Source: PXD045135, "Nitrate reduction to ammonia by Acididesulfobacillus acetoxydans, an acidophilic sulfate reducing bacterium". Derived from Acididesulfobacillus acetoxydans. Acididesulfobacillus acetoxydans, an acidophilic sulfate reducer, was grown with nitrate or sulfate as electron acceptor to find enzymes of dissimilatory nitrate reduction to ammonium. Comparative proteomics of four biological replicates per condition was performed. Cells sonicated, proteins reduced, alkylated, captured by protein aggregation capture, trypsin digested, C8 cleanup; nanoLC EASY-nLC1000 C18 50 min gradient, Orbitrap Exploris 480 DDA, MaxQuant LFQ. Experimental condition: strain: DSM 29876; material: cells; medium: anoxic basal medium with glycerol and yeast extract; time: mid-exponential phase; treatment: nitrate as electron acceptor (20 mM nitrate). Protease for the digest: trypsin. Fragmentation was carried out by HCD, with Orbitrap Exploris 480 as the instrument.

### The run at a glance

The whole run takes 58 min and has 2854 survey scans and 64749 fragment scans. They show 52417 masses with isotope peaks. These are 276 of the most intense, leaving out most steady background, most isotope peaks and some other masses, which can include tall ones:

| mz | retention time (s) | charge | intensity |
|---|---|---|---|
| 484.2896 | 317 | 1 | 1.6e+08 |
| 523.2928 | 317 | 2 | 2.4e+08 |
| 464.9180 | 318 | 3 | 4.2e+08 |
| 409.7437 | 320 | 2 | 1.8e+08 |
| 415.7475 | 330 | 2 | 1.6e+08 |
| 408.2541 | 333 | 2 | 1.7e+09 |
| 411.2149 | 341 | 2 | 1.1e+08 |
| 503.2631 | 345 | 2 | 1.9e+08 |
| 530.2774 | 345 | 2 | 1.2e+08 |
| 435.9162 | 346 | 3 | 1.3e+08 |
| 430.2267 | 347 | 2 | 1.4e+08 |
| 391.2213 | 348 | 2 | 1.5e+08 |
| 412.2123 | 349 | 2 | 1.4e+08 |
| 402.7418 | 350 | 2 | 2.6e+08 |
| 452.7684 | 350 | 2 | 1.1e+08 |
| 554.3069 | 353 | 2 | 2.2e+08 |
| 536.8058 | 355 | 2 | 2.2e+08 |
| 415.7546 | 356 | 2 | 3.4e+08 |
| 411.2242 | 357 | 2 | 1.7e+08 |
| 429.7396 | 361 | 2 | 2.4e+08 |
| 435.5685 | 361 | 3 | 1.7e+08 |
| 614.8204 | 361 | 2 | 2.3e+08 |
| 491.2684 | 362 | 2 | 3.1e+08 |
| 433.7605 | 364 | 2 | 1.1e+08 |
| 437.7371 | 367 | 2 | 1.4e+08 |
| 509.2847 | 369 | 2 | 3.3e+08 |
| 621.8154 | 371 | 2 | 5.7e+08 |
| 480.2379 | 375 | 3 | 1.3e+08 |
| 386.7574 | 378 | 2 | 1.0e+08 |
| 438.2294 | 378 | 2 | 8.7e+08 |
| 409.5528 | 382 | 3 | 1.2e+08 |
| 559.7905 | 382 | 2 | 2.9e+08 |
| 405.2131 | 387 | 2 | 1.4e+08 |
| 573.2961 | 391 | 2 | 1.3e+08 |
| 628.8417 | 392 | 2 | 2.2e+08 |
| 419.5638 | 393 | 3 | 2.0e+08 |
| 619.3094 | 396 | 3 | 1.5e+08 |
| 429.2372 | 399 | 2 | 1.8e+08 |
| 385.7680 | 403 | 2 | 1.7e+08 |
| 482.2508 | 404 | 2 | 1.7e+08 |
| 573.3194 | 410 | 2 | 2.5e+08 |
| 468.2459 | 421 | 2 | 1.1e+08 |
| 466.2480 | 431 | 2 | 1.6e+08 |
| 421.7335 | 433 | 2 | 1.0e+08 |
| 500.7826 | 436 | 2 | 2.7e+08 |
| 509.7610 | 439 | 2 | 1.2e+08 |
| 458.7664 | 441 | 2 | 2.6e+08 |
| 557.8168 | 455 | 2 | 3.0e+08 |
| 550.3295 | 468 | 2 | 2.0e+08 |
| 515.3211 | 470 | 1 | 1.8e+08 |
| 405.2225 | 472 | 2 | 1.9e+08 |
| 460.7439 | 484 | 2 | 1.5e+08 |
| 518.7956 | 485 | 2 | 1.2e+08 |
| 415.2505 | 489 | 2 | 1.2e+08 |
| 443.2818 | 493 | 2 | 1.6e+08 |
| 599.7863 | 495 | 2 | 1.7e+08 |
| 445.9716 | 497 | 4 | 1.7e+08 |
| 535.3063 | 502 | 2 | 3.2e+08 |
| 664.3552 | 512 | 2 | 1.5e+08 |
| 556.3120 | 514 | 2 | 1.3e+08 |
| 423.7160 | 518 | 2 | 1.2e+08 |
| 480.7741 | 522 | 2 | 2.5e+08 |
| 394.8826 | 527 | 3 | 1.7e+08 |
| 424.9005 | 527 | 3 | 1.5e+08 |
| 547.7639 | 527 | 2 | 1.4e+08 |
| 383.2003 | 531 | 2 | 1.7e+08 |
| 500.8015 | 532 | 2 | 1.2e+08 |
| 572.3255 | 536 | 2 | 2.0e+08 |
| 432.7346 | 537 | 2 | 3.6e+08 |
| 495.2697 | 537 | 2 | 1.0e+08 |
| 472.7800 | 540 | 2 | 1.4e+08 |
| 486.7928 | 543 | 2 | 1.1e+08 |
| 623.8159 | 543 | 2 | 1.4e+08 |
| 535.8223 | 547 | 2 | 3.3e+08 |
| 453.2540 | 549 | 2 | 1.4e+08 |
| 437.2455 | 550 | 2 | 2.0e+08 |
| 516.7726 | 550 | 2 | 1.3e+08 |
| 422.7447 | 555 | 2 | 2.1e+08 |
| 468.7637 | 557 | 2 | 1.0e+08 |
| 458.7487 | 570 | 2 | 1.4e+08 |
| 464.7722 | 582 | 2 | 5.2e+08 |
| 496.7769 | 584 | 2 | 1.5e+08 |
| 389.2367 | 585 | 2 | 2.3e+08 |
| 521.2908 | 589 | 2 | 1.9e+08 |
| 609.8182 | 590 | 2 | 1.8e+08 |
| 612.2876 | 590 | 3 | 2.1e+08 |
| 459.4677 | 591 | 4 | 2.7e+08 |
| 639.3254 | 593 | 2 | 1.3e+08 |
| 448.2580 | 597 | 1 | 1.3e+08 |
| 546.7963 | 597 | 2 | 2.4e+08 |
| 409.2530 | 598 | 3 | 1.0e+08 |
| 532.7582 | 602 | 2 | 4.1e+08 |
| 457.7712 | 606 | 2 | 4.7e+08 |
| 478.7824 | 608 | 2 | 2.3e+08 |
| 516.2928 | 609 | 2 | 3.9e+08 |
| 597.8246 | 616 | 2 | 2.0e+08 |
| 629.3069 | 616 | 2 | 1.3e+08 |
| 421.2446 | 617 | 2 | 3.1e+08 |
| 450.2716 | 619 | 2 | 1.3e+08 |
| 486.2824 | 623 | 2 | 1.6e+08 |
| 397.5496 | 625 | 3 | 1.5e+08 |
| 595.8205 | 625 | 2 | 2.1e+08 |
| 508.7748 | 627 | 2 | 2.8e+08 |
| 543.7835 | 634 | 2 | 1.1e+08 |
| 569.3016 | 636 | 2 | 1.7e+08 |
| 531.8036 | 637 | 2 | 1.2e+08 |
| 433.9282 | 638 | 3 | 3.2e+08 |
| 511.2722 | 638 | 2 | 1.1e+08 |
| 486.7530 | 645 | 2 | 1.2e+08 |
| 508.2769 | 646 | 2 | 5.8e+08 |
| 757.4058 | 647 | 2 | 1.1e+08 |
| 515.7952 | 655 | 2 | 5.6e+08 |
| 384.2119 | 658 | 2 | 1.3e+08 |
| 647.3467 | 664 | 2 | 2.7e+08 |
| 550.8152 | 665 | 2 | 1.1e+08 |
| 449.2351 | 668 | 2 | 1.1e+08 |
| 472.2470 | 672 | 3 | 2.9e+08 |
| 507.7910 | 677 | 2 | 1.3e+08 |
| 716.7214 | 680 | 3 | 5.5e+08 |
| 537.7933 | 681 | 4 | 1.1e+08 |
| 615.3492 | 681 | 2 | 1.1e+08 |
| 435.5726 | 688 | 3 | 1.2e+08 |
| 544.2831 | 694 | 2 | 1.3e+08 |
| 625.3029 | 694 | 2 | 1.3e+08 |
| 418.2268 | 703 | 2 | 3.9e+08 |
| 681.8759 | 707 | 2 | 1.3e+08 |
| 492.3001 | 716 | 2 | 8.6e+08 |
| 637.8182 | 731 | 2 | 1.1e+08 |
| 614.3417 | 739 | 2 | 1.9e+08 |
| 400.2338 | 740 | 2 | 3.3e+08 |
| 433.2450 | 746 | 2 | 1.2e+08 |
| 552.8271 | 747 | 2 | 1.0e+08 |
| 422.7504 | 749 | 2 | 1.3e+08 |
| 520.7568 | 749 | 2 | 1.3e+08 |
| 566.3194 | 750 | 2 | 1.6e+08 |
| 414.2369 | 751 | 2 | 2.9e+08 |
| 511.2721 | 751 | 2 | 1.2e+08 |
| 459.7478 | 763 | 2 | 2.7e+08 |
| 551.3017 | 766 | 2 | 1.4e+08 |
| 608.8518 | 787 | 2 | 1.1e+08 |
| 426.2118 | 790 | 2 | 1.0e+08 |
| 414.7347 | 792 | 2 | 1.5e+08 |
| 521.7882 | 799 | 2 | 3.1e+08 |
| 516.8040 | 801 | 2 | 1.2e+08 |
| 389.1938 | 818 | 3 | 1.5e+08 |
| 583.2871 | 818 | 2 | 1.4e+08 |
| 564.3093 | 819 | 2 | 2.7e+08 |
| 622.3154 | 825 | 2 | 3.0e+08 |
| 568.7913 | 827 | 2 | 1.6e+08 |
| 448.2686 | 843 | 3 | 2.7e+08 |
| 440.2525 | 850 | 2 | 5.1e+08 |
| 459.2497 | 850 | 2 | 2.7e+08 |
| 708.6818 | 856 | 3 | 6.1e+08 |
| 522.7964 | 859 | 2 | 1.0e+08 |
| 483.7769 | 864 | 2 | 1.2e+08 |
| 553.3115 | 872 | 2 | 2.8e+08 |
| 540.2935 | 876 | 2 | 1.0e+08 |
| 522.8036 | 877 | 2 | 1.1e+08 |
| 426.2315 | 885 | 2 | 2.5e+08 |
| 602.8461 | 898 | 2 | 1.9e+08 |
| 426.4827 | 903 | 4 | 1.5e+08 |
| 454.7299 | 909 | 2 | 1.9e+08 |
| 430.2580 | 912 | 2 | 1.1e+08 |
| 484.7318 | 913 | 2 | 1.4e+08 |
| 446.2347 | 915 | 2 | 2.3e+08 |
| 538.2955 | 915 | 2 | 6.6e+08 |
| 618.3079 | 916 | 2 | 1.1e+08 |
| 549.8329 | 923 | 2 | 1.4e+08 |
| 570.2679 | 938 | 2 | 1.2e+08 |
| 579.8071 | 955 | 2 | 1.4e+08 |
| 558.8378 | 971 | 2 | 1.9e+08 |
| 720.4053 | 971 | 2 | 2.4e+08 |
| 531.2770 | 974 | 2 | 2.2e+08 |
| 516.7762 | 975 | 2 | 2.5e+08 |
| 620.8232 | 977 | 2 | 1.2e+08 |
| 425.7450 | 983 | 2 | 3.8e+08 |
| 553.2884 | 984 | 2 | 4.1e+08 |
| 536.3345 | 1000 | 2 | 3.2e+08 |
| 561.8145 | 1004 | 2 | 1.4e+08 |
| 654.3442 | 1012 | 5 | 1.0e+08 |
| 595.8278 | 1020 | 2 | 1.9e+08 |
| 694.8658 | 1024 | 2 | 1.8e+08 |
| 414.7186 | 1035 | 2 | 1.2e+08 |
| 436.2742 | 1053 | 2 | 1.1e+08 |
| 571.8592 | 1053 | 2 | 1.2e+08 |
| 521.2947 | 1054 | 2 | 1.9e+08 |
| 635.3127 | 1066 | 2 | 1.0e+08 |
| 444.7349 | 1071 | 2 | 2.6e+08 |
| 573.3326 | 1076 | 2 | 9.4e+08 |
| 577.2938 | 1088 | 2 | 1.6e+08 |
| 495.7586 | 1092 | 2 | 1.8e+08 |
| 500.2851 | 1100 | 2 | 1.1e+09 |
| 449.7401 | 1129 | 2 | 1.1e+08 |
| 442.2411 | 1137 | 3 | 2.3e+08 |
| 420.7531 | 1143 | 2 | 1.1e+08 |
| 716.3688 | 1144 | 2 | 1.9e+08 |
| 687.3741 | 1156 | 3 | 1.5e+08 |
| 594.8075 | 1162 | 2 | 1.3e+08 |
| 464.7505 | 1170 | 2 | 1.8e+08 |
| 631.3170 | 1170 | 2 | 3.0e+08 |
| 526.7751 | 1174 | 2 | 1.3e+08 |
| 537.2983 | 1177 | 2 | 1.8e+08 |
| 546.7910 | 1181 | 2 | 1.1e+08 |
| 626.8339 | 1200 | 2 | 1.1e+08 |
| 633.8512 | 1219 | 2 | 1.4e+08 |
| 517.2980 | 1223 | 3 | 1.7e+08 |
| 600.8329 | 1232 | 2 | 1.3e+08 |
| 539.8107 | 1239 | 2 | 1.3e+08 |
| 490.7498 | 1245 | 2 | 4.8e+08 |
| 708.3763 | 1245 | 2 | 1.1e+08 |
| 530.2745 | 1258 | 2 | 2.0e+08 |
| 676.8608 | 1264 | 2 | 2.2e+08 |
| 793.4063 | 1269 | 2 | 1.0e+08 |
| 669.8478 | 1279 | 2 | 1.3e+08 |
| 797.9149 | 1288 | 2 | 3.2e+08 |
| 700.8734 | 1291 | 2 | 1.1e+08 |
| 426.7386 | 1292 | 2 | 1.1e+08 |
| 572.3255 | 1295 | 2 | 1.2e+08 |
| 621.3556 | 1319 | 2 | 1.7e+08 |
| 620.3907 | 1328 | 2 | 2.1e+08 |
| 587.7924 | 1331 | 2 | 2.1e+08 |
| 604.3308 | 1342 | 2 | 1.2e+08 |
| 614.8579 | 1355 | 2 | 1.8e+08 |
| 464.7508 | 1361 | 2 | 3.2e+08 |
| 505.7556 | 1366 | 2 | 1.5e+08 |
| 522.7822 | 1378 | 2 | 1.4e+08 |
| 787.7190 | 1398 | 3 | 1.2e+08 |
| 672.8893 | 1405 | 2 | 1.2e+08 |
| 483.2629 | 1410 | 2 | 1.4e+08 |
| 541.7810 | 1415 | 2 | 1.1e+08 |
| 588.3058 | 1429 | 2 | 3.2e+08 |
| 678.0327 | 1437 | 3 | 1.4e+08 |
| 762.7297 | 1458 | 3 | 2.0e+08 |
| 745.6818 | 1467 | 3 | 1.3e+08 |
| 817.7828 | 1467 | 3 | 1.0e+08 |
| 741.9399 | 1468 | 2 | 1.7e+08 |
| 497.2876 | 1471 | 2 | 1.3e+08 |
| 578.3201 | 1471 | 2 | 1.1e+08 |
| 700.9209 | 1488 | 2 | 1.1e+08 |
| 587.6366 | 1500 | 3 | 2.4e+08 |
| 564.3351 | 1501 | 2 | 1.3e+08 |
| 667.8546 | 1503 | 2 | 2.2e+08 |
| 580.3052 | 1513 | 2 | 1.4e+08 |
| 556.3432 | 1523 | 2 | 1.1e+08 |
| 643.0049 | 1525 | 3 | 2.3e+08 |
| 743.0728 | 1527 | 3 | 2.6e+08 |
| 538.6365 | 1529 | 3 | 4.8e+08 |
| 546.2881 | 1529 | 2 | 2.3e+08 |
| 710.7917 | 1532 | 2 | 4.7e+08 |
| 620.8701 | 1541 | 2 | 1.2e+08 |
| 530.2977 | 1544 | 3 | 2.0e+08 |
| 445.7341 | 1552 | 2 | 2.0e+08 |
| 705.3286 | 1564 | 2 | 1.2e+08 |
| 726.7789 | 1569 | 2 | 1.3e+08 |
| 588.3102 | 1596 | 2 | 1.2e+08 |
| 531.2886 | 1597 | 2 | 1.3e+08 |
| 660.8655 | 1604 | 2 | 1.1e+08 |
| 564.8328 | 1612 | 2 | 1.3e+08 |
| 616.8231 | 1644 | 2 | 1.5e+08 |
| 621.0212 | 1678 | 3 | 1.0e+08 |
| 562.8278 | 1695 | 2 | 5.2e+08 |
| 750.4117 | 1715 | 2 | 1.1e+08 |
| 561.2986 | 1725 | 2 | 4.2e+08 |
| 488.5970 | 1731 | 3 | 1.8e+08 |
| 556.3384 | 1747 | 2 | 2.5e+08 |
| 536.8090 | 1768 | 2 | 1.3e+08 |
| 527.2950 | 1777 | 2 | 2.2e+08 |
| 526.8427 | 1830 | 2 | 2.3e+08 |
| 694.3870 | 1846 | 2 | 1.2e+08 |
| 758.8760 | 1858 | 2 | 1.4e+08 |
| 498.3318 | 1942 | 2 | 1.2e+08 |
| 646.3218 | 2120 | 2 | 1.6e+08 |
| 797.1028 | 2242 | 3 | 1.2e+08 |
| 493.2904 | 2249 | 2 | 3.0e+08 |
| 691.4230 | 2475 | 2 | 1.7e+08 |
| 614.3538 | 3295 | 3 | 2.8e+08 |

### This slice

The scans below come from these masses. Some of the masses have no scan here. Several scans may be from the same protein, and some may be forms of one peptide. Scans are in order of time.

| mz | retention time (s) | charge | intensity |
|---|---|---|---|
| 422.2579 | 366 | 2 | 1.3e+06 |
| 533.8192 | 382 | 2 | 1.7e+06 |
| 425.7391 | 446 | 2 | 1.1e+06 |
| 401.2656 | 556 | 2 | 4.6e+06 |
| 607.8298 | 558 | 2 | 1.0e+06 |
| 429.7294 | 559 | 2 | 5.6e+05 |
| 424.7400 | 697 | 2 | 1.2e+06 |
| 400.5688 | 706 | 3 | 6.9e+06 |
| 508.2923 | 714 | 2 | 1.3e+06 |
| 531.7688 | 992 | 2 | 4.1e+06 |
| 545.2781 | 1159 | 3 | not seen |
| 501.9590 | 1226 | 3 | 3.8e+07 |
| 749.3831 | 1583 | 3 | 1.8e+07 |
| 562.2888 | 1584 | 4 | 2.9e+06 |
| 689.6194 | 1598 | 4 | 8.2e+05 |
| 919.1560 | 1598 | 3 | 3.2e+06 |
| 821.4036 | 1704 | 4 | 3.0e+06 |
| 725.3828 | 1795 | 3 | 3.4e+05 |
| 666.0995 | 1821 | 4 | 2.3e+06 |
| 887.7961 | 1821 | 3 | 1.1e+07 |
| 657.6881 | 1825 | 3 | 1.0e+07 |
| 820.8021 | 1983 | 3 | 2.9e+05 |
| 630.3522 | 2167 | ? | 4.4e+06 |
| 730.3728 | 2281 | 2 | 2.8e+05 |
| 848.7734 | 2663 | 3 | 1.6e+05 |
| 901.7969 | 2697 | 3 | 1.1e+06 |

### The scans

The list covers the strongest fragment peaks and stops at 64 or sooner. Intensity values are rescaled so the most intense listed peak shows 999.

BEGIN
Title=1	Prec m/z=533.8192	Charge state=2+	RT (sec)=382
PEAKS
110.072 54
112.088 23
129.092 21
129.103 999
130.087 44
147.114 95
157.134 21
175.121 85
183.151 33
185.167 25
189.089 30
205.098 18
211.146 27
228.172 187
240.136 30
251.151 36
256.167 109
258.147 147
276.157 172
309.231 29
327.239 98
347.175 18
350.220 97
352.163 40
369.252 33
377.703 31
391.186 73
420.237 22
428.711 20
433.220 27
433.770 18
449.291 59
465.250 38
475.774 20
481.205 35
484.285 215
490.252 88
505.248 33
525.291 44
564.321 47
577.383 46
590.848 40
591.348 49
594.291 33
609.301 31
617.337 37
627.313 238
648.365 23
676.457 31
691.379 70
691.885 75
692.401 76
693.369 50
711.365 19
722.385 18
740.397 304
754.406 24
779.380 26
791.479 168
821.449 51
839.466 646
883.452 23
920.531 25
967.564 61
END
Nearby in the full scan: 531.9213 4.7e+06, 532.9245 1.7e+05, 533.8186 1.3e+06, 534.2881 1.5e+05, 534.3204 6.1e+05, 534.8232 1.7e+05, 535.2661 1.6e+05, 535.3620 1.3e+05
Best candidate: VKVIHVDEK
Probability: 99%
Not ruled out: none in contention
Protein: S1 domain profile (DEACI_0540, A0A8S0XAI8)
Assigned peaks: y1-18 = 129.103, y7 = 839.466, y6 = 740.397, y5 = 627.313, y8(2+) = 484.285, b2 = 228.172, y2 = 276.157, b7 = 791.479, y2-18 = 258.147, b3 = 327.239, int. VIH = 350.220, y1 = 147.114, y4 = 490.252, y3 = 391.186, y8 = 967.564, int. VIHV = 449.291, H immonium = 110.072, y7-18 = 821.449, b5 = 577.383, y1-17 = 130.087, int. HVD = 352.163, int. IHVD = 465.250, int. IH = 251.151, int. HVDE = 481.205, y5-18 = 609.301, b6 = 676.457, b3-18 = 309.231, b2-17 = 211.146, b8 = 920.531, y7(2+) = 420.237, y8-17(2+) = 475.774, y6-18 = 722.385

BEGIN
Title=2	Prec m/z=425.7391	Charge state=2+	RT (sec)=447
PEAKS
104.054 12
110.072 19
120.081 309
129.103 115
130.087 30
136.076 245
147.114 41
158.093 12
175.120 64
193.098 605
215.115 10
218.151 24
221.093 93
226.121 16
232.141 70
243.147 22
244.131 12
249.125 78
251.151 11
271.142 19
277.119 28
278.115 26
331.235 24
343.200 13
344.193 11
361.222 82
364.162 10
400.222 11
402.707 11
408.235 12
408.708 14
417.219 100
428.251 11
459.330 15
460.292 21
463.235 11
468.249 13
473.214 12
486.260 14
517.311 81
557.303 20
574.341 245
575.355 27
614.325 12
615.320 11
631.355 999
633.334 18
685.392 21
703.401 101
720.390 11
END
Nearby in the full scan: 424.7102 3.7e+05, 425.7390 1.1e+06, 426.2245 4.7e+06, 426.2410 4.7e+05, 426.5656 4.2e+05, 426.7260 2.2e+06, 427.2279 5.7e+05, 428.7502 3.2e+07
Best candidate: FEDKLAK
Probability: 95%
Not ruled out: none in contention
Protein: S1 domain profile (DEACI_0540, A0A8S0XAI8)
Assigned peaks: F immonium = 120.081, y1-18 = 129.103, y6 = 703.401, a2 = 249.125, y1 = 147.114, y1-17 = 130.087, b2 = 277.119, y3 = 331.235, y2 = 218.151, y6-18 = 685.392, y4 = 459.330, int. EDKL = 486.260, y6-18(2+) = 343.200, int. DKLA = 428.251, b5-18 = 615.320

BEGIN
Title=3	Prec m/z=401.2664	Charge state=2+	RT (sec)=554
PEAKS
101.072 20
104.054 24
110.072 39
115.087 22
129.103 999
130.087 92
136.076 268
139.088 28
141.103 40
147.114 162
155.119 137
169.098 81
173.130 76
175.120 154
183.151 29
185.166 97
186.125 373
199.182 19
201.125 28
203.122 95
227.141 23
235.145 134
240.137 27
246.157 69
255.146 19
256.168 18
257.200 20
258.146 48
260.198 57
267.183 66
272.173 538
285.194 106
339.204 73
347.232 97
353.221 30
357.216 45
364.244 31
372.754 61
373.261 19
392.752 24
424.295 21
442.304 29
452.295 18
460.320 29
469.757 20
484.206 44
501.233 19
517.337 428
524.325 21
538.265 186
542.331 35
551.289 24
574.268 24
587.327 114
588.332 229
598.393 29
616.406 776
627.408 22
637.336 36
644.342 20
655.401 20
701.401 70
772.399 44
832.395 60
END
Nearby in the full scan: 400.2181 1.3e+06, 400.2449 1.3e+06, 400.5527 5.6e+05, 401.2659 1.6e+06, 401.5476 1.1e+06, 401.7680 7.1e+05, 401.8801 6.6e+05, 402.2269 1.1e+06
Best candidate: GKVGLSIK
Probability: 99%
Not ruled out: none in contention
Protein: S1 domain profile (DEACI_0540, A0A8S0XAI8)
Assigned peaks: y1-18 = 129.103, y6 = 616.406, y5 = 517.337, b2 = 186.125, y1 = 147.114, b3 = 285.194, y3 = 347.232, y1-17 = 130.087, b2-17 = 169.098, b3-18 = 267.183, y7(2+) = 372.754, y2 = 260.198, int. GLS = 258.146, int. VGLS = 357.216, b6 = 542.331, y7-17(2+) = 364.244, y6-18 = 598.393, y4 = 460.320, y4-18 = 442.304, int. GLS-18 = 240.137, prec-17(2+) = 392.752, b6-18 = 524.325, a3 = 257.200

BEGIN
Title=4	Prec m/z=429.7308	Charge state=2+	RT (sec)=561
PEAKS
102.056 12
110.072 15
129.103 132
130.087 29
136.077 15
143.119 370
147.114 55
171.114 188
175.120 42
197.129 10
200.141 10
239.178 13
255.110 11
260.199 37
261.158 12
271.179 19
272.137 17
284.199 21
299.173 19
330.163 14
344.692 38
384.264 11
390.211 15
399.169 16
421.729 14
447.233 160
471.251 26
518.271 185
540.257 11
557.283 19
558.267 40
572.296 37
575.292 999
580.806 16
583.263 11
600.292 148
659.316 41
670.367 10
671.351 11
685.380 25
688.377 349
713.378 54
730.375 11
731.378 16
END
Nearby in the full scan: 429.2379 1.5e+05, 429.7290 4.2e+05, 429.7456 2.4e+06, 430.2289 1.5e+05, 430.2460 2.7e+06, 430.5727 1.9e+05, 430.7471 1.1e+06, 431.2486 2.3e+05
Best candidate: no confident match
Seems to contain ions of: GIIGAGTNR [z=2] - b2 = 171.114, y1 = 175.120, b3 = 284.199, y3 = 390.211, y4 = 447.233, y5 = 518.271, y6 = 575.292, y7 = 688.377

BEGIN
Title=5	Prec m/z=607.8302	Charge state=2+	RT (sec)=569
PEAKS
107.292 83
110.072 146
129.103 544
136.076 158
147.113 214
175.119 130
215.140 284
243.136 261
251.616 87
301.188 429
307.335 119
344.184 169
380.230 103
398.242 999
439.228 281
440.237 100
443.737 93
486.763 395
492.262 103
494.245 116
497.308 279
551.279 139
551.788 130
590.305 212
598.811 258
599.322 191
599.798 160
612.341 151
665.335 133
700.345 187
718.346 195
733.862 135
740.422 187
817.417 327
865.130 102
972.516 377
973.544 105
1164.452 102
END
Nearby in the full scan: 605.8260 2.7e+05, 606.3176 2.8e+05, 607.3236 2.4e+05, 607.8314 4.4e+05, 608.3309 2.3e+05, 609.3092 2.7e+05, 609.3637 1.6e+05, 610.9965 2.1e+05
Best candidate: LETMKDVPPGK
Probability: 99%
Not ruled out: none in contention
Protein: Uroporphyrinogen decarboxylase (DEACI_1425, A0A8S0WF84)
Assigned peaks: y4 = 398.242, y1-18 = 129.103, y3 = 301.188, y9(2+) = 486.763, y9 = 972.516, b7 = 817.417, a2 = 215.140, y5 = 497.308, b2 = 243.136, prec-18(2+) = 598.811, y1 = 147.113, b6 = 718.346, prec-17(2+) = 599.322, b6-18 = 700.345, y7 = 740.422, b3 = 344.184, y6 = 612.341, y10(2+) = 551.279, y4-18 = 380.230

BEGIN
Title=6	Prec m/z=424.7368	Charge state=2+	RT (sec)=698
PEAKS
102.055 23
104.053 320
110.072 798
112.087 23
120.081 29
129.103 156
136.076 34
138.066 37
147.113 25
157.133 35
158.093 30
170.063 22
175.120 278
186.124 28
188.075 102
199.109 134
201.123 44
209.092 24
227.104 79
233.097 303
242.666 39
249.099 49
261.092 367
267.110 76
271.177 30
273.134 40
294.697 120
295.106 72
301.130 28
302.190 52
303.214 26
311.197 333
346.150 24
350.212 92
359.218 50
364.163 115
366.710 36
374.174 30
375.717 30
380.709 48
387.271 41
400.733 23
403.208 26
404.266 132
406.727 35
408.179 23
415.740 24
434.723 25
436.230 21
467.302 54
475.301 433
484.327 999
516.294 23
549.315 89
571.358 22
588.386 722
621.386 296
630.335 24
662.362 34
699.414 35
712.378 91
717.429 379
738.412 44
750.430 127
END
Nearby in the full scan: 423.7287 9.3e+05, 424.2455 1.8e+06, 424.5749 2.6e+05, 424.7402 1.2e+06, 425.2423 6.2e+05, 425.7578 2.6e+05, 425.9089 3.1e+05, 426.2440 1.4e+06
Best candidate: MEIATKR
Probability: 99%
Not ruled out: none in contention
Protein: CBS domain protein (DEACI_0293, A0A8S0XUR8)
Assigned peaks: y5 = 588.386, y4 = 475.301, y6 = 717.429, b2 = 261.092, M immonium = 104.053, a2 = 233.097, y1 = 175.120, y3 = 404.266, y5(2+) = 294.697, y6-18(2+) = 350.212, y6(2+) = 359.218, y6-18 = 699.414, b3 = 374.174, y1-17 = 158.093, y2 = 303.214, E immonium = 102.055, R-17 immonium = 112.087, y5-17 = 571.358

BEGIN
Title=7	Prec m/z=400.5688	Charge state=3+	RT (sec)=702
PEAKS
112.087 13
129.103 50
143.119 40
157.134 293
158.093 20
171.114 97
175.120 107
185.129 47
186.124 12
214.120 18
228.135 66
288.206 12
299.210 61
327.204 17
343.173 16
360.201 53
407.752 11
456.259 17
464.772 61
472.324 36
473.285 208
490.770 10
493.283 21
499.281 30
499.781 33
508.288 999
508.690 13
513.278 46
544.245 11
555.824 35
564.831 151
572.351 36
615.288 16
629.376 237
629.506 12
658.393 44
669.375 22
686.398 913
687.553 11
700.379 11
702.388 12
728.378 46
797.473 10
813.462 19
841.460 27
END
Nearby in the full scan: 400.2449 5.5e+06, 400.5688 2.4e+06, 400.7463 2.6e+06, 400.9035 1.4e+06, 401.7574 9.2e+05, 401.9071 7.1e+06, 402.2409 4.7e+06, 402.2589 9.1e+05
Best candidate: ALSNRGEALIR
Probability: 99%
Not ruled out: none in contention
Protein: Alanine racemase (DEACI_1339, A0A8S0XB27)
Assigned peaks: y9(2+) = 508.288, a2 = 157.134, y10(2+) = 564.831, y1 = 175.120, y8(2+) = 464.772, b2 = 185.129, b7 = 728.378, y6 = 658.393, y4 = 472.324, y10-18(2+) = 555.824, y9-17(2+) = 499.781, y9-18(2+) = 499.281, y1-17 = 158.093, y8-17(2+) = 456.259, int. RGE = 343.173, R-17 immonium = 112.087, y2 = 288.206, y7(2+) = 407.752, a7 = 700.379, y7-17 = 797.473
Probable second peptide in the scan: IGGVLNAR [z=2] - b2 = 171.114, b3 = 228.135, b4 = 327.204, y3 = 360.201, y4 = 473.285, y5 = 572.351, y6 = 629.376, y7 = 686.398

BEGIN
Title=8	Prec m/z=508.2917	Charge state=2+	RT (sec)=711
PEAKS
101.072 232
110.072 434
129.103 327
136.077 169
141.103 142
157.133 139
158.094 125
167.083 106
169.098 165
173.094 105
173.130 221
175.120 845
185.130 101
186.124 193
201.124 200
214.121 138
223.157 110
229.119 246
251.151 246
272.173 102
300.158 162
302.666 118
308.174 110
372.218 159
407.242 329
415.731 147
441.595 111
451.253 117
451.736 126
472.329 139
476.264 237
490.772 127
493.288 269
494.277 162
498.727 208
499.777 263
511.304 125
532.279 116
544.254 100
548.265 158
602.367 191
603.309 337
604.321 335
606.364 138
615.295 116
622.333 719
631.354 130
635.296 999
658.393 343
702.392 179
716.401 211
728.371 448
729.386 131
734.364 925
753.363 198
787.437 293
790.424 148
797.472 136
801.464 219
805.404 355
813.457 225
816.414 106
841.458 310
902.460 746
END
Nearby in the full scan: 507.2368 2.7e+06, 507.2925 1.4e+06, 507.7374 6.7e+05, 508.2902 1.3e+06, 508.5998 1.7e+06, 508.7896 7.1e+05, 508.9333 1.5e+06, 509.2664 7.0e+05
Relative to scan 7, this peptide measures about 184.12 Da lighter. The peaks in common include scan 7's y1, y4 and y6. Moved by the same mass: scan 7's b7 to 544.254 (b5 here).
Best candidate: SNRGEALIR
Probability: 98%
Not ruled out: none in contention
Protein: Alanine racemase (DEACI_1339, A0A8S0XB27)
Assigned peaks: y1 = 175.120, b7 = 728.371, y6 = 658.393, b8 = 841.458, prec-17(2+) = 499.777, y4 = 472.329, y7-17 = 797.472, y1-17 = 158.094, b6 = 615.295, b5 = 544.254

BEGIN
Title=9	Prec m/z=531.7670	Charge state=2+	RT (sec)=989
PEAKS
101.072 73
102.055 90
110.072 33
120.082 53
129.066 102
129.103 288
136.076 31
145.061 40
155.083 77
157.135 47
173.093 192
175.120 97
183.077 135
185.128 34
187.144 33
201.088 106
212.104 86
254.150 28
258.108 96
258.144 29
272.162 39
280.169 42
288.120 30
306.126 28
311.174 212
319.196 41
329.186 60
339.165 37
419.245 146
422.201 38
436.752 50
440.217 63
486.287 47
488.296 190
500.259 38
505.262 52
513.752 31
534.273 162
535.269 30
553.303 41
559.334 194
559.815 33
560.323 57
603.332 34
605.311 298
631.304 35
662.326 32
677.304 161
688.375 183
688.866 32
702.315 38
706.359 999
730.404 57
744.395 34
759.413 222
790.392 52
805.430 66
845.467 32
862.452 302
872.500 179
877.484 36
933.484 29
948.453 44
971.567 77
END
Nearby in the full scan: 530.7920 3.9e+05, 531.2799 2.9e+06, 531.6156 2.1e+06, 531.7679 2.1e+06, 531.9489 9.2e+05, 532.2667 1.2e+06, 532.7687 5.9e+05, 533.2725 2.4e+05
Best candidate: EAGVTADMIR
Probability: 99%
Not ruled out: none in contention
Protein: O-succinylhomoserine sulfhydrylase (DEACI_1036, A0A8S0VW37)
Assigned peaks: y6 = 706.359, y8 = 862.452, y5 = 605.311, a2 = 173.093, y4 = 534.273, y3 = 419.245, b2-18 = 183.077, b2 = 201.088, y1 = 175.120, b3 = 258.108, a1 = 102.055, y7 = 805.430, b5-18 = 440.217, int. AGVT = 329.186, int. VTA = 272.162, b4-18 = 339.165, int. TAD = 288.120, int. GVT = 258.144, y9 = 933.484, int. VTA-18 = 254.150
Probable second peptide in the scan: AGSGNSFVLAEAGAGRK [z=3] - b2 = 129.066, y5 = 488.296, y6 = 559.334, y7 = 688.375, y8 = 759.413, y9 = 872.500, y10 = 971.567

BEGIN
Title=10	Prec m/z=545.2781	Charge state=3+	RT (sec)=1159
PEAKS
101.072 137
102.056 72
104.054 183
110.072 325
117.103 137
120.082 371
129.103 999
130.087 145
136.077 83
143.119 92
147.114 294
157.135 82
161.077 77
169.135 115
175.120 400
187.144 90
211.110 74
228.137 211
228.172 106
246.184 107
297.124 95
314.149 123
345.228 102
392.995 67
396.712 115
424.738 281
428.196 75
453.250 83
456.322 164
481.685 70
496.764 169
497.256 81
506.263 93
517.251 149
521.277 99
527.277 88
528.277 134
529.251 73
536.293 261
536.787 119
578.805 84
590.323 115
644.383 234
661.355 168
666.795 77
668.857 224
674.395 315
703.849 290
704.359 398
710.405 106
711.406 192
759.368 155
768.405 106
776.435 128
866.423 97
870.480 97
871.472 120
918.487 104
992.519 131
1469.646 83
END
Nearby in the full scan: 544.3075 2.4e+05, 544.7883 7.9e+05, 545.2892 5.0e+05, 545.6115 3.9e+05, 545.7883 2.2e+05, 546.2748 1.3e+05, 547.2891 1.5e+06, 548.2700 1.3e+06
Best candidate: VQSYTHAEMMPIVK
Probability: 99%
Not ruled out: none in contention
Protein: Alanine racemase (DEACI_1339, A0A8S0XB27)
Assigned peaks: y1-18 = 129.103, H immonium = 110.072, y1 = 147.114, y12(2+) = 703.849, b2 = 228.137, M immonium = 104.054, y4 = 456.322, y13-17(2+) = 759.368, y1-17 = 130.087, Q immonium = 101.072, y9(2+) = 528.277, y2 = 246.184, y2-18 = 228.172, y8 = 918.487, y10(2+) = 578.805, Y immonium = 136.077, b2-17 = 211.110, E immonium = 102.056

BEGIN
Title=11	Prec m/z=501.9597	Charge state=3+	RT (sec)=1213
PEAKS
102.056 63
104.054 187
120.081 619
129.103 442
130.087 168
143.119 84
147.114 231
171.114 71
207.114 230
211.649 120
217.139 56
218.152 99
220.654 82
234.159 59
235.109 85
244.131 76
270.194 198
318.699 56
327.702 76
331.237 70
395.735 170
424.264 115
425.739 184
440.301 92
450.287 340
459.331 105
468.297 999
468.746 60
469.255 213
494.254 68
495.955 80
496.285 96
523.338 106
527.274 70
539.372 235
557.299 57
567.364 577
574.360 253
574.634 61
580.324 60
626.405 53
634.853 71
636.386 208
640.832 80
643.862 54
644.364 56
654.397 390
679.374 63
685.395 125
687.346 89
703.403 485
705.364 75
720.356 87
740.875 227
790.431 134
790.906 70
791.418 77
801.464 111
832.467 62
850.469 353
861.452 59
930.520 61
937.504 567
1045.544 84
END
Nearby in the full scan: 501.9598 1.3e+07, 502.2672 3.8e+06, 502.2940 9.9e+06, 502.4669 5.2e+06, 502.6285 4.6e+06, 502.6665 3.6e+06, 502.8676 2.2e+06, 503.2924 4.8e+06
Compared with scan 2, this peptide measures about 653.39 Da heavier. The peaks in common include that scan's y1, y2, y3, y4 and y6.
Best candidate: RLPTVSFEDKLAK
Probability: 99%
Not ruled out: none in contention
Protein: S1 domain profile (DEACI_0540, A0A8S0XAI8)
Assigned peaks: b4 = 468.297, F immonium = 120.081, b5 = 567.364, y8 = 937.504, y6 = 703.403, y1-18 = 129.103, b6 = 654.397, y7 = 850.469, b4-18 = 450.287, y5 = 574.360, a5 = 539.372, y1 = 147.114, int. SF-28 = 207.114, y8(2+) = 469.255, b6-18 = 636.386, b2 = 270.194, y7(2+) = 425.739, y1-17 = 130.087, y6-18 = 685.395, b7 = 801.464, y4 = 459.331, y2 = 218.152, prec-17(3+) = 496.285, a4 = 440.301, int. SF = 235.109, b9 = 1045.544, prec-18(3+) = 495.955, int. DK = 244.131, b6(2+) = 327.702, b11-18(2+) = 634.853, y3 = 331.237, E immonium = 102.056, y7-18 = 832.467, b11(2+) iso1 = 644.364, b6-18(2+) = 318.699, b11(2+) = 643.862, a6 = 626.405

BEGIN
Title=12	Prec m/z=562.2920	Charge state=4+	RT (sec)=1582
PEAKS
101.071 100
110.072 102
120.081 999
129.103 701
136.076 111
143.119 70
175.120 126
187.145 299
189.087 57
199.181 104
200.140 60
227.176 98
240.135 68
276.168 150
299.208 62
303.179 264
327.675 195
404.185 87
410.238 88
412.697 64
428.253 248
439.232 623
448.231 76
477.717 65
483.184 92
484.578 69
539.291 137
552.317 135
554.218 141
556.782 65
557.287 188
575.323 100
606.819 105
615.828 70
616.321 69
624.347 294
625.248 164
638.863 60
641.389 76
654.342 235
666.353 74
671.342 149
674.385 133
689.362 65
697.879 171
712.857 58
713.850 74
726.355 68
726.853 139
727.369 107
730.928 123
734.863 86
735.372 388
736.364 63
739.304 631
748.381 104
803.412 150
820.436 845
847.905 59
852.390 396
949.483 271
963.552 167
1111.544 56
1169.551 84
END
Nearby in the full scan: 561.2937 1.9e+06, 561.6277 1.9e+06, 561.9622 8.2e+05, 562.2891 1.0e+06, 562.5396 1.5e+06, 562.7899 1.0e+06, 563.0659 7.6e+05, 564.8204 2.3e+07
Best candidate: DTEHAANLFGLKEPGNIYTR
Probability: 99%
Not ruled out: none in contention
Protein: O-succinylhomoserine sulfhydrylase (DEACI_1036, A0A8S0VW37)
Assigned peaks: F immonium = 120.081, y7 = 820.436, b7 = 739.304, y3 = 439.232, b8 = 852.390, y11(2+) = 624.347, y8 = 949.483, int. GLKE = 428.253, y12(2+) = 697.879, y7-17 = 803.412, y2 = 276.168, b5 = 554.218, y9(2+) = 539.291, y4 = 552.317, y1 = 175.120, Y immonium = 136.076, H immonium = 110.072, b4 = 483.184, b11 = 1169.551, y5 = 666.353, b13(2+) = 713.850, y11-17(2+) = 615.828, y12-17(2+) = 689.362, int. GLK = 299.208, b16(2+) = 847.905, a2 = 189.087

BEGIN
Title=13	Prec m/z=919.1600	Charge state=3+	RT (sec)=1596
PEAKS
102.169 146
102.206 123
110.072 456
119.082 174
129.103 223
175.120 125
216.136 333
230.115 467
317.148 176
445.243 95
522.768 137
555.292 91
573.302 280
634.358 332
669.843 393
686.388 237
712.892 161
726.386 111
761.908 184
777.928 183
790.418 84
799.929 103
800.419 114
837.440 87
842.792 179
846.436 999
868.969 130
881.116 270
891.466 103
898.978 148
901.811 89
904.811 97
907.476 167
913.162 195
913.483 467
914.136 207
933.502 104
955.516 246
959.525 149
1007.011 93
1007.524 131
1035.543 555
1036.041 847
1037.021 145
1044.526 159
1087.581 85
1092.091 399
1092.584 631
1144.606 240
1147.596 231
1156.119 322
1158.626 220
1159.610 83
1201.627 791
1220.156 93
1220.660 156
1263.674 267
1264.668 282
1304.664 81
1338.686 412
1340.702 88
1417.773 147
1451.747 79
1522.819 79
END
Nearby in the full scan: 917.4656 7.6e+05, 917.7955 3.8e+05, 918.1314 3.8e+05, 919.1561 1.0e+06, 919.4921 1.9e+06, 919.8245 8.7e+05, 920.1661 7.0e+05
Best candidate: TQSKQLGFETIALHGGQIPDSATLSR
Probability: 99%
Not ruled out: none in contention
Protein: O-succinylhomoserine sulfhydrylase (DEACI_1036, A0A8S0VW37)
Assigned peaks: y8 = 846.436, y20(2+) iso1 = 1036.041, y12 = 1201.627, y21(2+) iso1 = 1092.584, y20(2+) = 1035.543, b2 = 230.115, prec-17(3+) = 913.483, H immonium = 110.072, y13 = 1338.686, y21(2+) = 1092.091, y13(2+) = 669.843, int. SK = 216.136, y6 = 634.358, y22(2+) = 1156.119, b5 = 573.302, y24(2+) = 1263.674, b18(2+) = 955.516, y11 = 1144.606, b6 = 686.388, y22-17(2+) = 1147.596, prec-18(3+) = 913.162, y15(2+) = 761.908, b14(2+) = 777.928, y24(3+) = 842.792, b3 = 317.148, y23(2+) iso1 = 1220.660, y9 = 959.525, b17(2+) = 898.978, b13 = 1417.773, y17(2+) = 868.969, y1 = 175.120, y14(2+) = 726.386, y18(2+) = 933.502, b4 = 445.243, y23(2+) = 1220.156, b5-18 = 555.292, y10 = 1087.581, y15 = 1522.819, y14 = 1451.747

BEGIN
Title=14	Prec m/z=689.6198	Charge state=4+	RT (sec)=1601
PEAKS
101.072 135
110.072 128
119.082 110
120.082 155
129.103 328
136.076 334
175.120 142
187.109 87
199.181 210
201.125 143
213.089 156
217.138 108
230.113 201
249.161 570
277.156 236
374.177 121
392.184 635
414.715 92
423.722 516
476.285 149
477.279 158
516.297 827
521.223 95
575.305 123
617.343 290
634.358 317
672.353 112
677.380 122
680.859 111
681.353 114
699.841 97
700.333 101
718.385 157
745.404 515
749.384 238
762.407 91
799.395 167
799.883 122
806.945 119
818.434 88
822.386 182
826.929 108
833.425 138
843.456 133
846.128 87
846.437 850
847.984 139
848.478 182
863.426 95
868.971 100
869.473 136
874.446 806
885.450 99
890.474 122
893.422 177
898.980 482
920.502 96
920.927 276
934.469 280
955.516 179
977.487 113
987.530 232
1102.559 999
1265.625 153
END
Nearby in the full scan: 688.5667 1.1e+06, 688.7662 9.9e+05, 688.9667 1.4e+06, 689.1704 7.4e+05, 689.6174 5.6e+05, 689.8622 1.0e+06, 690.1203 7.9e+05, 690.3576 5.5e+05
Same neutral mass as scan 13, in a different charge state and at about the same time. Recurring here: that scan's b2, b17(2+), b18(2+), y1, y6, y8 and y17(2+).
Best candidate: TQSKQLGFETIALHGGQIPDSATLSR
Probability: 90%
Not ruled out: none in contention
Protein: O-succinylhomoserine sulfhydrylase (DEACI_1036, A0A8S0VW37)
Assigned peaks: b10-18 = 1102.559, y8 = 846.437, y8(2+) = 423.722, b17(2+) = 898.980, y6 = 634.358, y7 = 749.384, b2 = 230.113, b18(2+) = 955.516, b2-17 = 213.089, F immonium = 120.082, y4 = 476.285, y1 = 175.120, y17(2+) iso1 = 869.473, Q immonium = 101.072, H immonium = 110.072, b8 = 890.474, y17(2+) = 868.971, y8-18(2+) = 414.715

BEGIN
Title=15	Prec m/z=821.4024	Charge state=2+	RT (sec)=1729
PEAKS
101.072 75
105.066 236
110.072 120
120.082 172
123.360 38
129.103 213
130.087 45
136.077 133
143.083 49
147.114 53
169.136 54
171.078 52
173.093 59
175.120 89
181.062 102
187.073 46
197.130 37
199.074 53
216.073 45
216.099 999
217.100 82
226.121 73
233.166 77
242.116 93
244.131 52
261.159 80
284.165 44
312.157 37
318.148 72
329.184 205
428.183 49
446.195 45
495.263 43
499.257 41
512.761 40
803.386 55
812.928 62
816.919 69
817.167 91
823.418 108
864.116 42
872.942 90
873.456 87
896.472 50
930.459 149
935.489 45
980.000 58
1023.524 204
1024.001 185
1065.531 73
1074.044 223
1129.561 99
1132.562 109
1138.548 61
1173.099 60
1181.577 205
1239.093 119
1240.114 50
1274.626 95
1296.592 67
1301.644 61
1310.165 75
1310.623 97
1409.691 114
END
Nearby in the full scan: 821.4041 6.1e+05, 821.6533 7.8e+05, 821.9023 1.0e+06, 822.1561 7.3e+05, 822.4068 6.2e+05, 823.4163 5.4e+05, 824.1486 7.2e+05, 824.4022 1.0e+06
Best candidate: none found

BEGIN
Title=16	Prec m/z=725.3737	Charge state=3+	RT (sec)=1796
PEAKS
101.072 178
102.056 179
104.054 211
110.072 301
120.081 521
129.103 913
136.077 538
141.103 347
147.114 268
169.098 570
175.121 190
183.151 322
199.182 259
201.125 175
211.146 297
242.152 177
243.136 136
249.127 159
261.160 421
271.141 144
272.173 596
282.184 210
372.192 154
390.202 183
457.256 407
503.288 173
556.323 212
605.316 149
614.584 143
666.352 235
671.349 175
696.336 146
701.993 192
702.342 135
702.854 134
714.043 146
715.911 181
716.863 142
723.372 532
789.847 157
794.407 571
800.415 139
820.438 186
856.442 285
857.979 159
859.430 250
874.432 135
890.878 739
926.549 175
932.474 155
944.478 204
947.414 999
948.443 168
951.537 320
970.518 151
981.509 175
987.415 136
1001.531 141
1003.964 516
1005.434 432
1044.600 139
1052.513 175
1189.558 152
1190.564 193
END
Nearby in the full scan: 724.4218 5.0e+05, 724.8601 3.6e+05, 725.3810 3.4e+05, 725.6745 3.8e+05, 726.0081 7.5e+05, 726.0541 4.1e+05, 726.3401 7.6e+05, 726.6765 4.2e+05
Best candidate: unassigned

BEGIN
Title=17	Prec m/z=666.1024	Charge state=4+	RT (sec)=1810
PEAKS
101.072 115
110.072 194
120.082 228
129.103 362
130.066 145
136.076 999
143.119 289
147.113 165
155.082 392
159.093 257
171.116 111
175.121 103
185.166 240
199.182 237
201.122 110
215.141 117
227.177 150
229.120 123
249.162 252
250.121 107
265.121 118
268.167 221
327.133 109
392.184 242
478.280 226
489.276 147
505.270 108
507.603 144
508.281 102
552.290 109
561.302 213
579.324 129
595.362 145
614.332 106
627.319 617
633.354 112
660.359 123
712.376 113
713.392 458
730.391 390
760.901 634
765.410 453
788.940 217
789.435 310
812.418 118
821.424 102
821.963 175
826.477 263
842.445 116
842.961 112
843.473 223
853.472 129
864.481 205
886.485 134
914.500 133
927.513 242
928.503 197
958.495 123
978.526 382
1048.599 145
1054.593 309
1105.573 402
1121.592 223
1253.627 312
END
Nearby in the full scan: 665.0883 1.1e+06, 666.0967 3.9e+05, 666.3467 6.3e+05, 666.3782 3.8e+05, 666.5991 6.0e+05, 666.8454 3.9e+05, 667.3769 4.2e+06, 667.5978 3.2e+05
Best candidate: HQLVTWVNYPGLPDNPYHALAQK
Probability: 90%
Not ruled out: none in contention
Protein: O-succinylhomoserine sulfhydrylase (DEACI_1036, A0A8S0VW37)
Assigned peaks: Y immonium = 136.076, y14(2+) = 760.901, y11(2+) = 627.319, b6 = 765.410, b8 = 978.526, y1-18 = 129.103, y11 = 1253.627, W immonium = 159.093, y8 = 927.513, b4 = 478.280, int. PGL = 268.167, b7 = 864.481, H immonium = 110.072, y1 = 147.113, y14(3+) = 507.603, b5 = 579.324, y15(2+) = 842.445, Q immonium = 101.072, y13(2+) = 712.376, int. PDN = 327.133
Probable second peptide in the scan: YIDLIVNPEVR [z=2] - y1 = 175.121, b3 = 392.184, b4 = 505.270, y5 = 614.332, y7 = 826.477, y9 = 1054.593

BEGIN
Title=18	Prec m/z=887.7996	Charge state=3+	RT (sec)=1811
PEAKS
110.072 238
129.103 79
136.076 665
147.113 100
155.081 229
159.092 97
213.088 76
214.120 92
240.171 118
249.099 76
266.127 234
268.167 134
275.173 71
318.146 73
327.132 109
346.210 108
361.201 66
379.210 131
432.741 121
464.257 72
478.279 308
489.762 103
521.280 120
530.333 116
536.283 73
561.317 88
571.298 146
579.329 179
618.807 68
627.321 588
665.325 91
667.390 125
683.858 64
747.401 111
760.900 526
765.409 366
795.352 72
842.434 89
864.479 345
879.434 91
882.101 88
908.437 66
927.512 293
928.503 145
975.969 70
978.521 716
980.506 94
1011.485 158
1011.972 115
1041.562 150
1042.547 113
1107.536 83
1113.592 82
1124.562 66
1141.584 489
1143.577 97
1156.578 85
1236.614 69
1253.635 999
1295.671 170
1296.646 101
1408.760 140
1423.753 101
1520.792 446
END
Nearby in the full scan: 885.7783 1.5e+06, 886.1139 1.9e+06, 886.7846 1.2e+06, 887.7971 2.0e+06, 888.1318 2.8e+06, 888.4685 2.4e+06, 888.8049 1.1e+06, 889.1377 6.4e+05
The same neutral mass as scan 17, in a different charge state and at about the same time. Recurring here: that scan's b7, b8, y1, y8, y11, y11(2+), y14(2+) and y15(2+).
Best candidate: HQLVTWVNYPGLPDNPYHALAQK
Probability: 99%
Not ruled out: none in contention
Protein: O-succinylhomoserine sulfhydrylase (DEACI_1036, A0A8S0VW37)
Assigned peaks: y11 = 1253.635, b8 = 978.521, Y immonium = 136.076, y11(2+) = 627.321, y14(2+) = 760.900, b9 = 1141.584, y14 = 1520.792, b6 = 765.409, b7 = 864.479, b4 = 478.279, y8 = 927.512, H immonium = 110.072, b2 = 266.127, int. PG = 155.081, b5 = 579.329, b11 = 1295.671, y9 = 1041.562, b9(2+) = 571.298, b12 = 1408.760, int. PGL = 268.167, b3 = 379.210, y6 = 667.390, b7(2+) = 432.741, y9(2+) = 521.280, y5 = 530.333, b6-18 = 747.401, int. PDN = 327.132, y3 = 346.210, b8(2+) = 489.762, y13 = 1423.753, y1 = 147.113, W immonium = 159.092, int. VN = 214.120, y15(2+) = 842.434, b5-18 = 561.317, y10 = 1156.578, a9 = 1113.592, y1-18 = 129.103, int. PD = 213.088, b2-17 = 249.099, int. YPG = 318.146, y8(2+) = 464.257, y2 = 275.173, y11-17 = 1236.614, y11-17(2+) = 618.807, b3-18 = 361.201, b9-17 = 1124.562, y12(2+) = 683.858

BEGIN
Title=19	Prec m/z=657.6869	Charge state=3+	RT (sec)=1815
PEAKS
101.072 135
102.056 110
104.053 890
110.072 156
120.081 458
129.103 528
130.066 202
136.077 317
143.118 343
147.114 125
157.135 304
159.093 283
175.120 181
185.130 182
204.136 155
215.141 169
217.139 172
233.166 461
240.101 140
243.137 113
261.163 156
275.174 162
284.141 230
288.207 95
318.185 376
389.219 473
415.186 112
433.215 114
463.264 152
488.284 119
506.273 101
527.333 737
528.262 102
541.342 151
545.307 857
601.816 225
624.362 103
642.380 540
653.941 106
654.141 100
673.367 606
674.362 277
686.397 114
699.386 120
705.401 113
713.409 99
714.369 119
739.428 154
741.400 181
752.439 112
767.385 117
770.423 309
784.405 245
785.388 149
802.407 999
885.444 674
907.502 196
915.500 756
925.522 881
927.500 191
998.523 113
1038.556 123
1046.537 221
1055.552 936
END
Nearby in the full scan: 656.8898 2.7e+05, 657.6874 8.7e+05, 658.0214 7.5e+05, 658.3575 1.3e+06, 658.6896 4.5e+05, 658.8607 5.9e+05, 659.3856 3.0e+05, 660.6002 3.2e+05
Best candidate: ALDKLTPWMIEQGVNAGK
Probability: 99%
Not ruled out: none in contention
Protein: Uroporphyrinogen decarboxylase (DEACI_1425, A0A8S0WF84)
Assigned peaks: y8 = 802.407, M immonium = 104.053, b8 = 925.522, y6 = 545.307, y9 = 915.500, y16-17(2+) = 885.444, y7 = 673.367, b6 = 642.380, y1-18 = 129.103, y4 = 389.219, a2 = 157.135, W immonium = 159.093, y8-18 = 784.405, int. PW = 284.141, y10 = 1046.537, b8-18 = 907.502, b2 = 185.130, int. LT = 215.141, y3 = 275.174, y2 = 204.136, b8(2+) = 463.264, b5 = 541.342, y8-17 = 785.388, Q immonium = 101.072, y1 = 147.114, b9-18 = 1038.556, y5 = 488.284, int. IE = 243.137, int. PWM = 415.186, E immonium = 102.056
Probable second peptide in the scan: LFGLDQDPAAIR [z=2] - y1 = 175.120, b2 = 261.163, y2 = 288.207, b3 = 318.185, y5 = 527.333, y7 = 770.423, y10 = 1055.552

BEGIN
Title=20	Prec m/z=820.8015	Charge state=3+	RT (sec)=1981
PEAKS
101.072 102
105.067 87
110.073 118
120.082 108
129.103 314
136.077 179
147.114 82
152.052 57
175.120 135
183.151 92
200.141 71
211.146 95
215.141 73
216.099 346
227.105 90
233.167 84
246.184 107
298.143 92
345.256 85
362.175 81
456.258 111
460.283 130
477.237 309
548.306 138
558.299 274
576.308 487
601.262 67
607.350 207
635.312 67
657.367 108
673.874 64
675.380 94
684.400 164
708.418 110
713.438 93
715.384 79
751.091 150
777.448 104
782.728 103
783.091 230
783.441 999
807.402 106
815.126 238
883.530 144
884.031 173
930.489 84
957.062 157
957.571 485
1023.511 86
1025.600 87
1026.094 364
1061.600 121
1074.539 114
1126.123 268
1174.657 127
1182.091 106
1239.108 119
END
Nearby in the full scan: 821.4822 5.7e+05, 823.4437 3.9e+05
Best candidate: LPEAHFELVRPGIVLYGLPPSR
Probability: 90%
Not ruled out: none in contention
Protein: Alanine racemase (DEACI_1339, A0A8S0XB27)
Assigned peaks: prec-17(3+) = 815.126, Y immonium = 136.077, y16(2+) iso1 = 884.031, y17(2+) = 957.062, y16(2+) = 883.530, y1 = 175.120, b10-18 = 1174.657, H immonium = 110.073, y4 = 456.258, F immonium = 120.082, b2 = 211.146, a2 = 183.151, y18(2+) = 1025.600, b12(2+) = 673.874

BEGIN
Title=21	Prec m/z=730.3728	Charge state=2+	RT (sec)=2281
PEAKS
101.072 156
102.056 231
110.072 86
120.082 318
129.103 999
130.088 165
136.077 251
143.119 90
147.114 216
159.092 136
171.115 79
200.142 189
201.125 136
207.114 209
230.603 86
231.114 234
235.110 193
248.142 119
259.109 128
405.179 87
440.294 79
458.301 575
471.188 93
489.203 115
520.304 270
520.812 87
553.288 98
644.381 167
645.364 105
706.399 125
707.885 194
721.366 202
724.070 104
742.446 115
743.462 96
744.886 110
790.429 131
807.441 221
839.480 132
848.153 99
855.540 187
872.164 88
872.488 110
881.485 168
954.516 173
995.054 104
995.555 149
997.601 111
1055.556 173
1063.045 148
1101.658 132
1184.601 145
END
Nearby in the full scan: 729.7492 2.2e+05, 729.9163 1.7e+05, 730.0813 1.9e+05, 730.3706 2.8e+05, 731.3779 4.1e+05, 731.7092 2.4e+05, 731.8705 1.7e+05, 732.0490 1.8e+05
Best candidate: QFETFYWPTLK
Probability: 99%
Not ruled out: none in contention
Protein: Uroporphyrinogen decarboxylase (DEACI_1425, A0A8S0WF84)
Assigned peaks: y1-18 = 129.103, y4 = 458.301, F immonium = 120.082, Y immonium = 136.077, E immonium = 102.056, y6 = 807.441, y1 = 147.114, prec-18(2+) = 721.366, y7 = 954.516, y8 = 1055.556, y5 = 644.381, y1-17 = 130.088, a1 = 101.072, y9 = 1184.601, W immonium = 159.092, y6-17 = 790.429, b2-17 = 259.109, a2 = 248.142, b4-17 = 489.203, b3 = 405.179, y4-18 = 440.294

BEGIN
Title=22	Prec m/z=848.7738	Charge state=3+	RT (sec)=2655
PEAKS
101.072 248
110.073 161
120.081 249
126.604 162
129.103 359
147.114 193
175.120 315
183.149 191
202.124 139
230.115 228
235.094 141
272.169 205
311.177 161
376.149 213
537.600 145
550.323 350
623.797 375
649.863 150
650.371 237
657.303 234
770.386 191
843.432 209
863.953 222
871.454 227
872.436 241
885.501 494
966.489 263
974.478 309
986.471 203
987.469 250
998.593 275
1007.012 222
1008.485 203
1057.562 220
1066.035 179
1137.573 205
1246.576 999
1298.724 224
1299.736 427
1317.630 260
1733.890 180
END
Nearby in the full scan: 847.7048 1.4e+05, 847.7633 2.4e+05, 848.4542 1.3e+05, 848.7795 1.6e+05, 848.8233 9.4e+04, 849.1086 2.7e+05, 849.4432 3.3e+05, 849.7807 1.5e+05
Best candidate: RGFPLSLGGLTQAPYDTLGDYFR
Probability: 90%
Not ruled out: none in contention
Protein: Uroporphyrinogen decarboxylase (DEACI_1425, A0A8S0WF84)
Assigned peaks: y10 = 1246.576, b9 = 885.501, y10(2+) = 623.797, b11(2+) = 550.323, y1 = 175.120, b10 = 998.593, y11 = 1317.630, y18(2+) = 987.469, F immonium = 120.081, Q immonium = 101.072, b13(2+) iso1 = 650.371, y5 = 657.303, int. TQ = 230.115, b13 = 1298.724, y8 = 986.471, y6 = 770.386, b13(2+) = 649.863

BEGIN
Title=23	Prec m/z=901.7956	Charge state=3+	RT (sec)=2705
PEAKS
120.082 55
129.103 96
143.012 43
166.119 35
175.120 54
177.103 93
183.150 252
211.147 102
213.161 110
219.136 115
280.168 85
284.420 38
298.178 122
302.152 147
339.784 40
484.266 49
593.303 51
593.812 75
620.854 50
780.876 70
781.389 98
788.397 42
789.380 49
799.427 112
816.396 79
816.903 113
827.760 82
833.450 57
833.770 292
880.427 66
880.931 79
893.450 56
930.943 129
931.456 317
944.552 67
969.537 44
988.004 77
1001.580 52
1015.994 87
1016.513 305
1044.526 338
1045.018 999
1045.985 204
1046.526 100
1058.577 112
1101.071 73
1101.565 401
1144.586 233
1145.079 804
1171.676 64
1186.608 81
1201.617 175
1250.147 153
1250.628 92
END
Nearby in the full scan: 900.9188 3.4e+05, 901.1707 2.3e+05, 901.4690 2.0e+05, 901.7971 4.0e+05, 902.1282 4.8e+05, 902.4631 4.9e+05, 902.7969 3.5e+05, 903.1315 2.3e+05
Best candidate: GFPLSLGGLTQ[+0.9840]APYDTLGDYFRGTR
Probability: 80%
Not ruled out: none in contention
Protein: Uroporphyrinogen decarboxylase (DEACI_1425, A0A8S0WF84), if the peptide is right
Assigned peaks: y19(2+) = 1045.018, y21(2+) = 1145.079, y20(2+) = 1101.565, y16(2+) = 931.456, y18(2+) = 1016.513, y23(3+) = 833.770, int. PL-28 = 183.150, y22(2+) = 1201.617, y23(2+) = 1250.147, b3 = 302.152, int. PLS = 298.178, y14(2+) iso1 = 816.903, y6 = 799.427, int. PL = 211.147, a2 = 177.103, int. PLS-18 = 280.168, y15(2+) = 880.931, y14(2+) = 816.396, y17(2+) = 988.004, y13(2+) = 780.876, F immonium = 120.082, y1 = 175.120, y10(2+) = 593.303, b5-18 = 484.266

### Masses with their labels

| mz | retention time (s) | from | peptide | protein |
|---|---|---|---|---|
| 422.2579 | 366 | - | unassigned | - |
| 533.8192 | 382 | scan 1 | VKVIHVDEK | S1 domain profile (A0A8S0XAI8) |
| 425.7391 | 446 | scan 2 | FEDKLAK | S1 domain profile (A0A8S0XAI8) |
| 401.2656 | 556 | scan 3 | GKVGLSIK | S1 domain profile (A0A8S0XAI8) |
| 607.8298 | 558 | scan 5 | LETMKDVPPGK | Uroporphyrinogen decarboxylase (A0A8S0WF84) |
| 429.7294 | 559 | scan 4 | unassigned | - |
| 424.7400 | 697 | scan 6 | MEIATKR | CBS domain protein (A0A8S0XUR8) |
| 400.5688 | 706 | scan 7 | ALSNRGEALIR | Alanine racemase (A0A8S0XB27) |
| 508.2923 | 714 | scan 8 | SNRGEALIR | Alanine racemase (A0A8S0XB27) |
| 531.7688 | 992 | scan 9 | EAGVTADMIR | O-succinylhomoserine sulfhydrylase (A0A8S0VW37) |
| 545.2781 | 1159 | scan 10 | VQSYTHAEMMPIVK | Alanine racemase (A0A8S0XB27) |
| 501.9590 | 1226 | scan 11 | RLPTVSFEDKLAK | S1 domain profile (A0A8S0XAI8) |
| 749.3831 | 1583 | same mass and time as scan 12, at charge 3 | DTEHAANLFGLKEPGNIYTR | O-succinylhomoserine sulfhydrylase (A0A8S0VW37) |
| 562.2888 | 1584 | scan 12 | DTEHAANLFGLKEPGNIYTR | O-succinylhomoserine sulfhydrylase (A0A8S0VW37) |
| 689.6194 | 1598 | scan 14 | TQSKQLGFETIALHGGQIPDSATLSR | O-succinylhomoserine sulfhydrylase (A0A8S0VW37) |
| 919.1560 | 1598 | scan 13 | TQSKQLGFETIALHGGQIPDSATLSR | O-succinylhomoserine sulfhydrylase (A0A8S0VW37) |
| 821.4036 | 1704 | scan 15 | unassigned | - |
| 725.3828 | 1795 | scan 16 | unassigned | - |
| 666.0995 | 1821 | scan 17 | HQLVTWVNYPGLPDNPYHALAQK | O-succinylhomoserine sulfhydrylase (A0A8S0VW37) |
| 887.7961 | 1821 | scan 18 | HQLVTWVNYPGLPDNPYHALAQK | O-succinylhomoserine sulfhydrylase (A0A8S0VW37) |
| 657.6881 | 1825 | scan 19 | ALDKLTPWMIEQGVNAGK | Uroporphyrinogen decarboxylase (A0A8S0WF84) |
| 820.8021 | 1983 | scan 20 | LPEAHFELVRPGIVLYGLPPSR | Alanine racemase (A0A8S0XB27) |
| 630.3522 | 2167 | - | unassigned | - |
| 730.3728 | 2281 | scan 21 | QFETFYWPTLK | Uroporphyrinogen decarboxylase (A0A8S0WF84) |
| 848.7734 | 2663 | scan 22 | RGFPLSLGGLTQAPYDTLGDYFR | Uroporphyrinogen decarboxylase (A0A8S0WF84) |
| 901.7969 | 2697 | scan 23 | GFPLSLGGLTQ[+0.9840]APYDTLGDYFRGTR (uncertain) | Uroporphyrinogen decarboxylase (A0A8S0WF84), if the peptide is right |

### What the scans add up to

- Scans 1, 2, 3 and 11: 4 peptides of S1 domain profile (DEACI_0540, A0A8S0XAI8). These scans cover residues 58-74 and 87-99 of its 127 residues.
- Scans 5, 19, 21 and 22: 4 peptides of Uroporphyrinogen decarboxylase (DEACI_1425, A0A8S0WF84). These scans cover residues 201-223, 242-259, 282-292 and 317-327 of its 413 residues. Scan 23 may belong here too.
- Scans 7, 8, 10 and 20: 4 peptides of Alanine racemase (DEACI_1339, A0A8S0XB27). These scans cover residues 23-36, 209-230 and 288-298 of its 371 residues.
- Scans 9, 12, 13, 14, 17 and 18: 4 peptides of O-succinylhomoserine sulfhydrylase (DEACI_1036, A0A8S0VW37). These scans cover residues 2-27, 41-60, 312-334 and 396-405 of its 429 residues.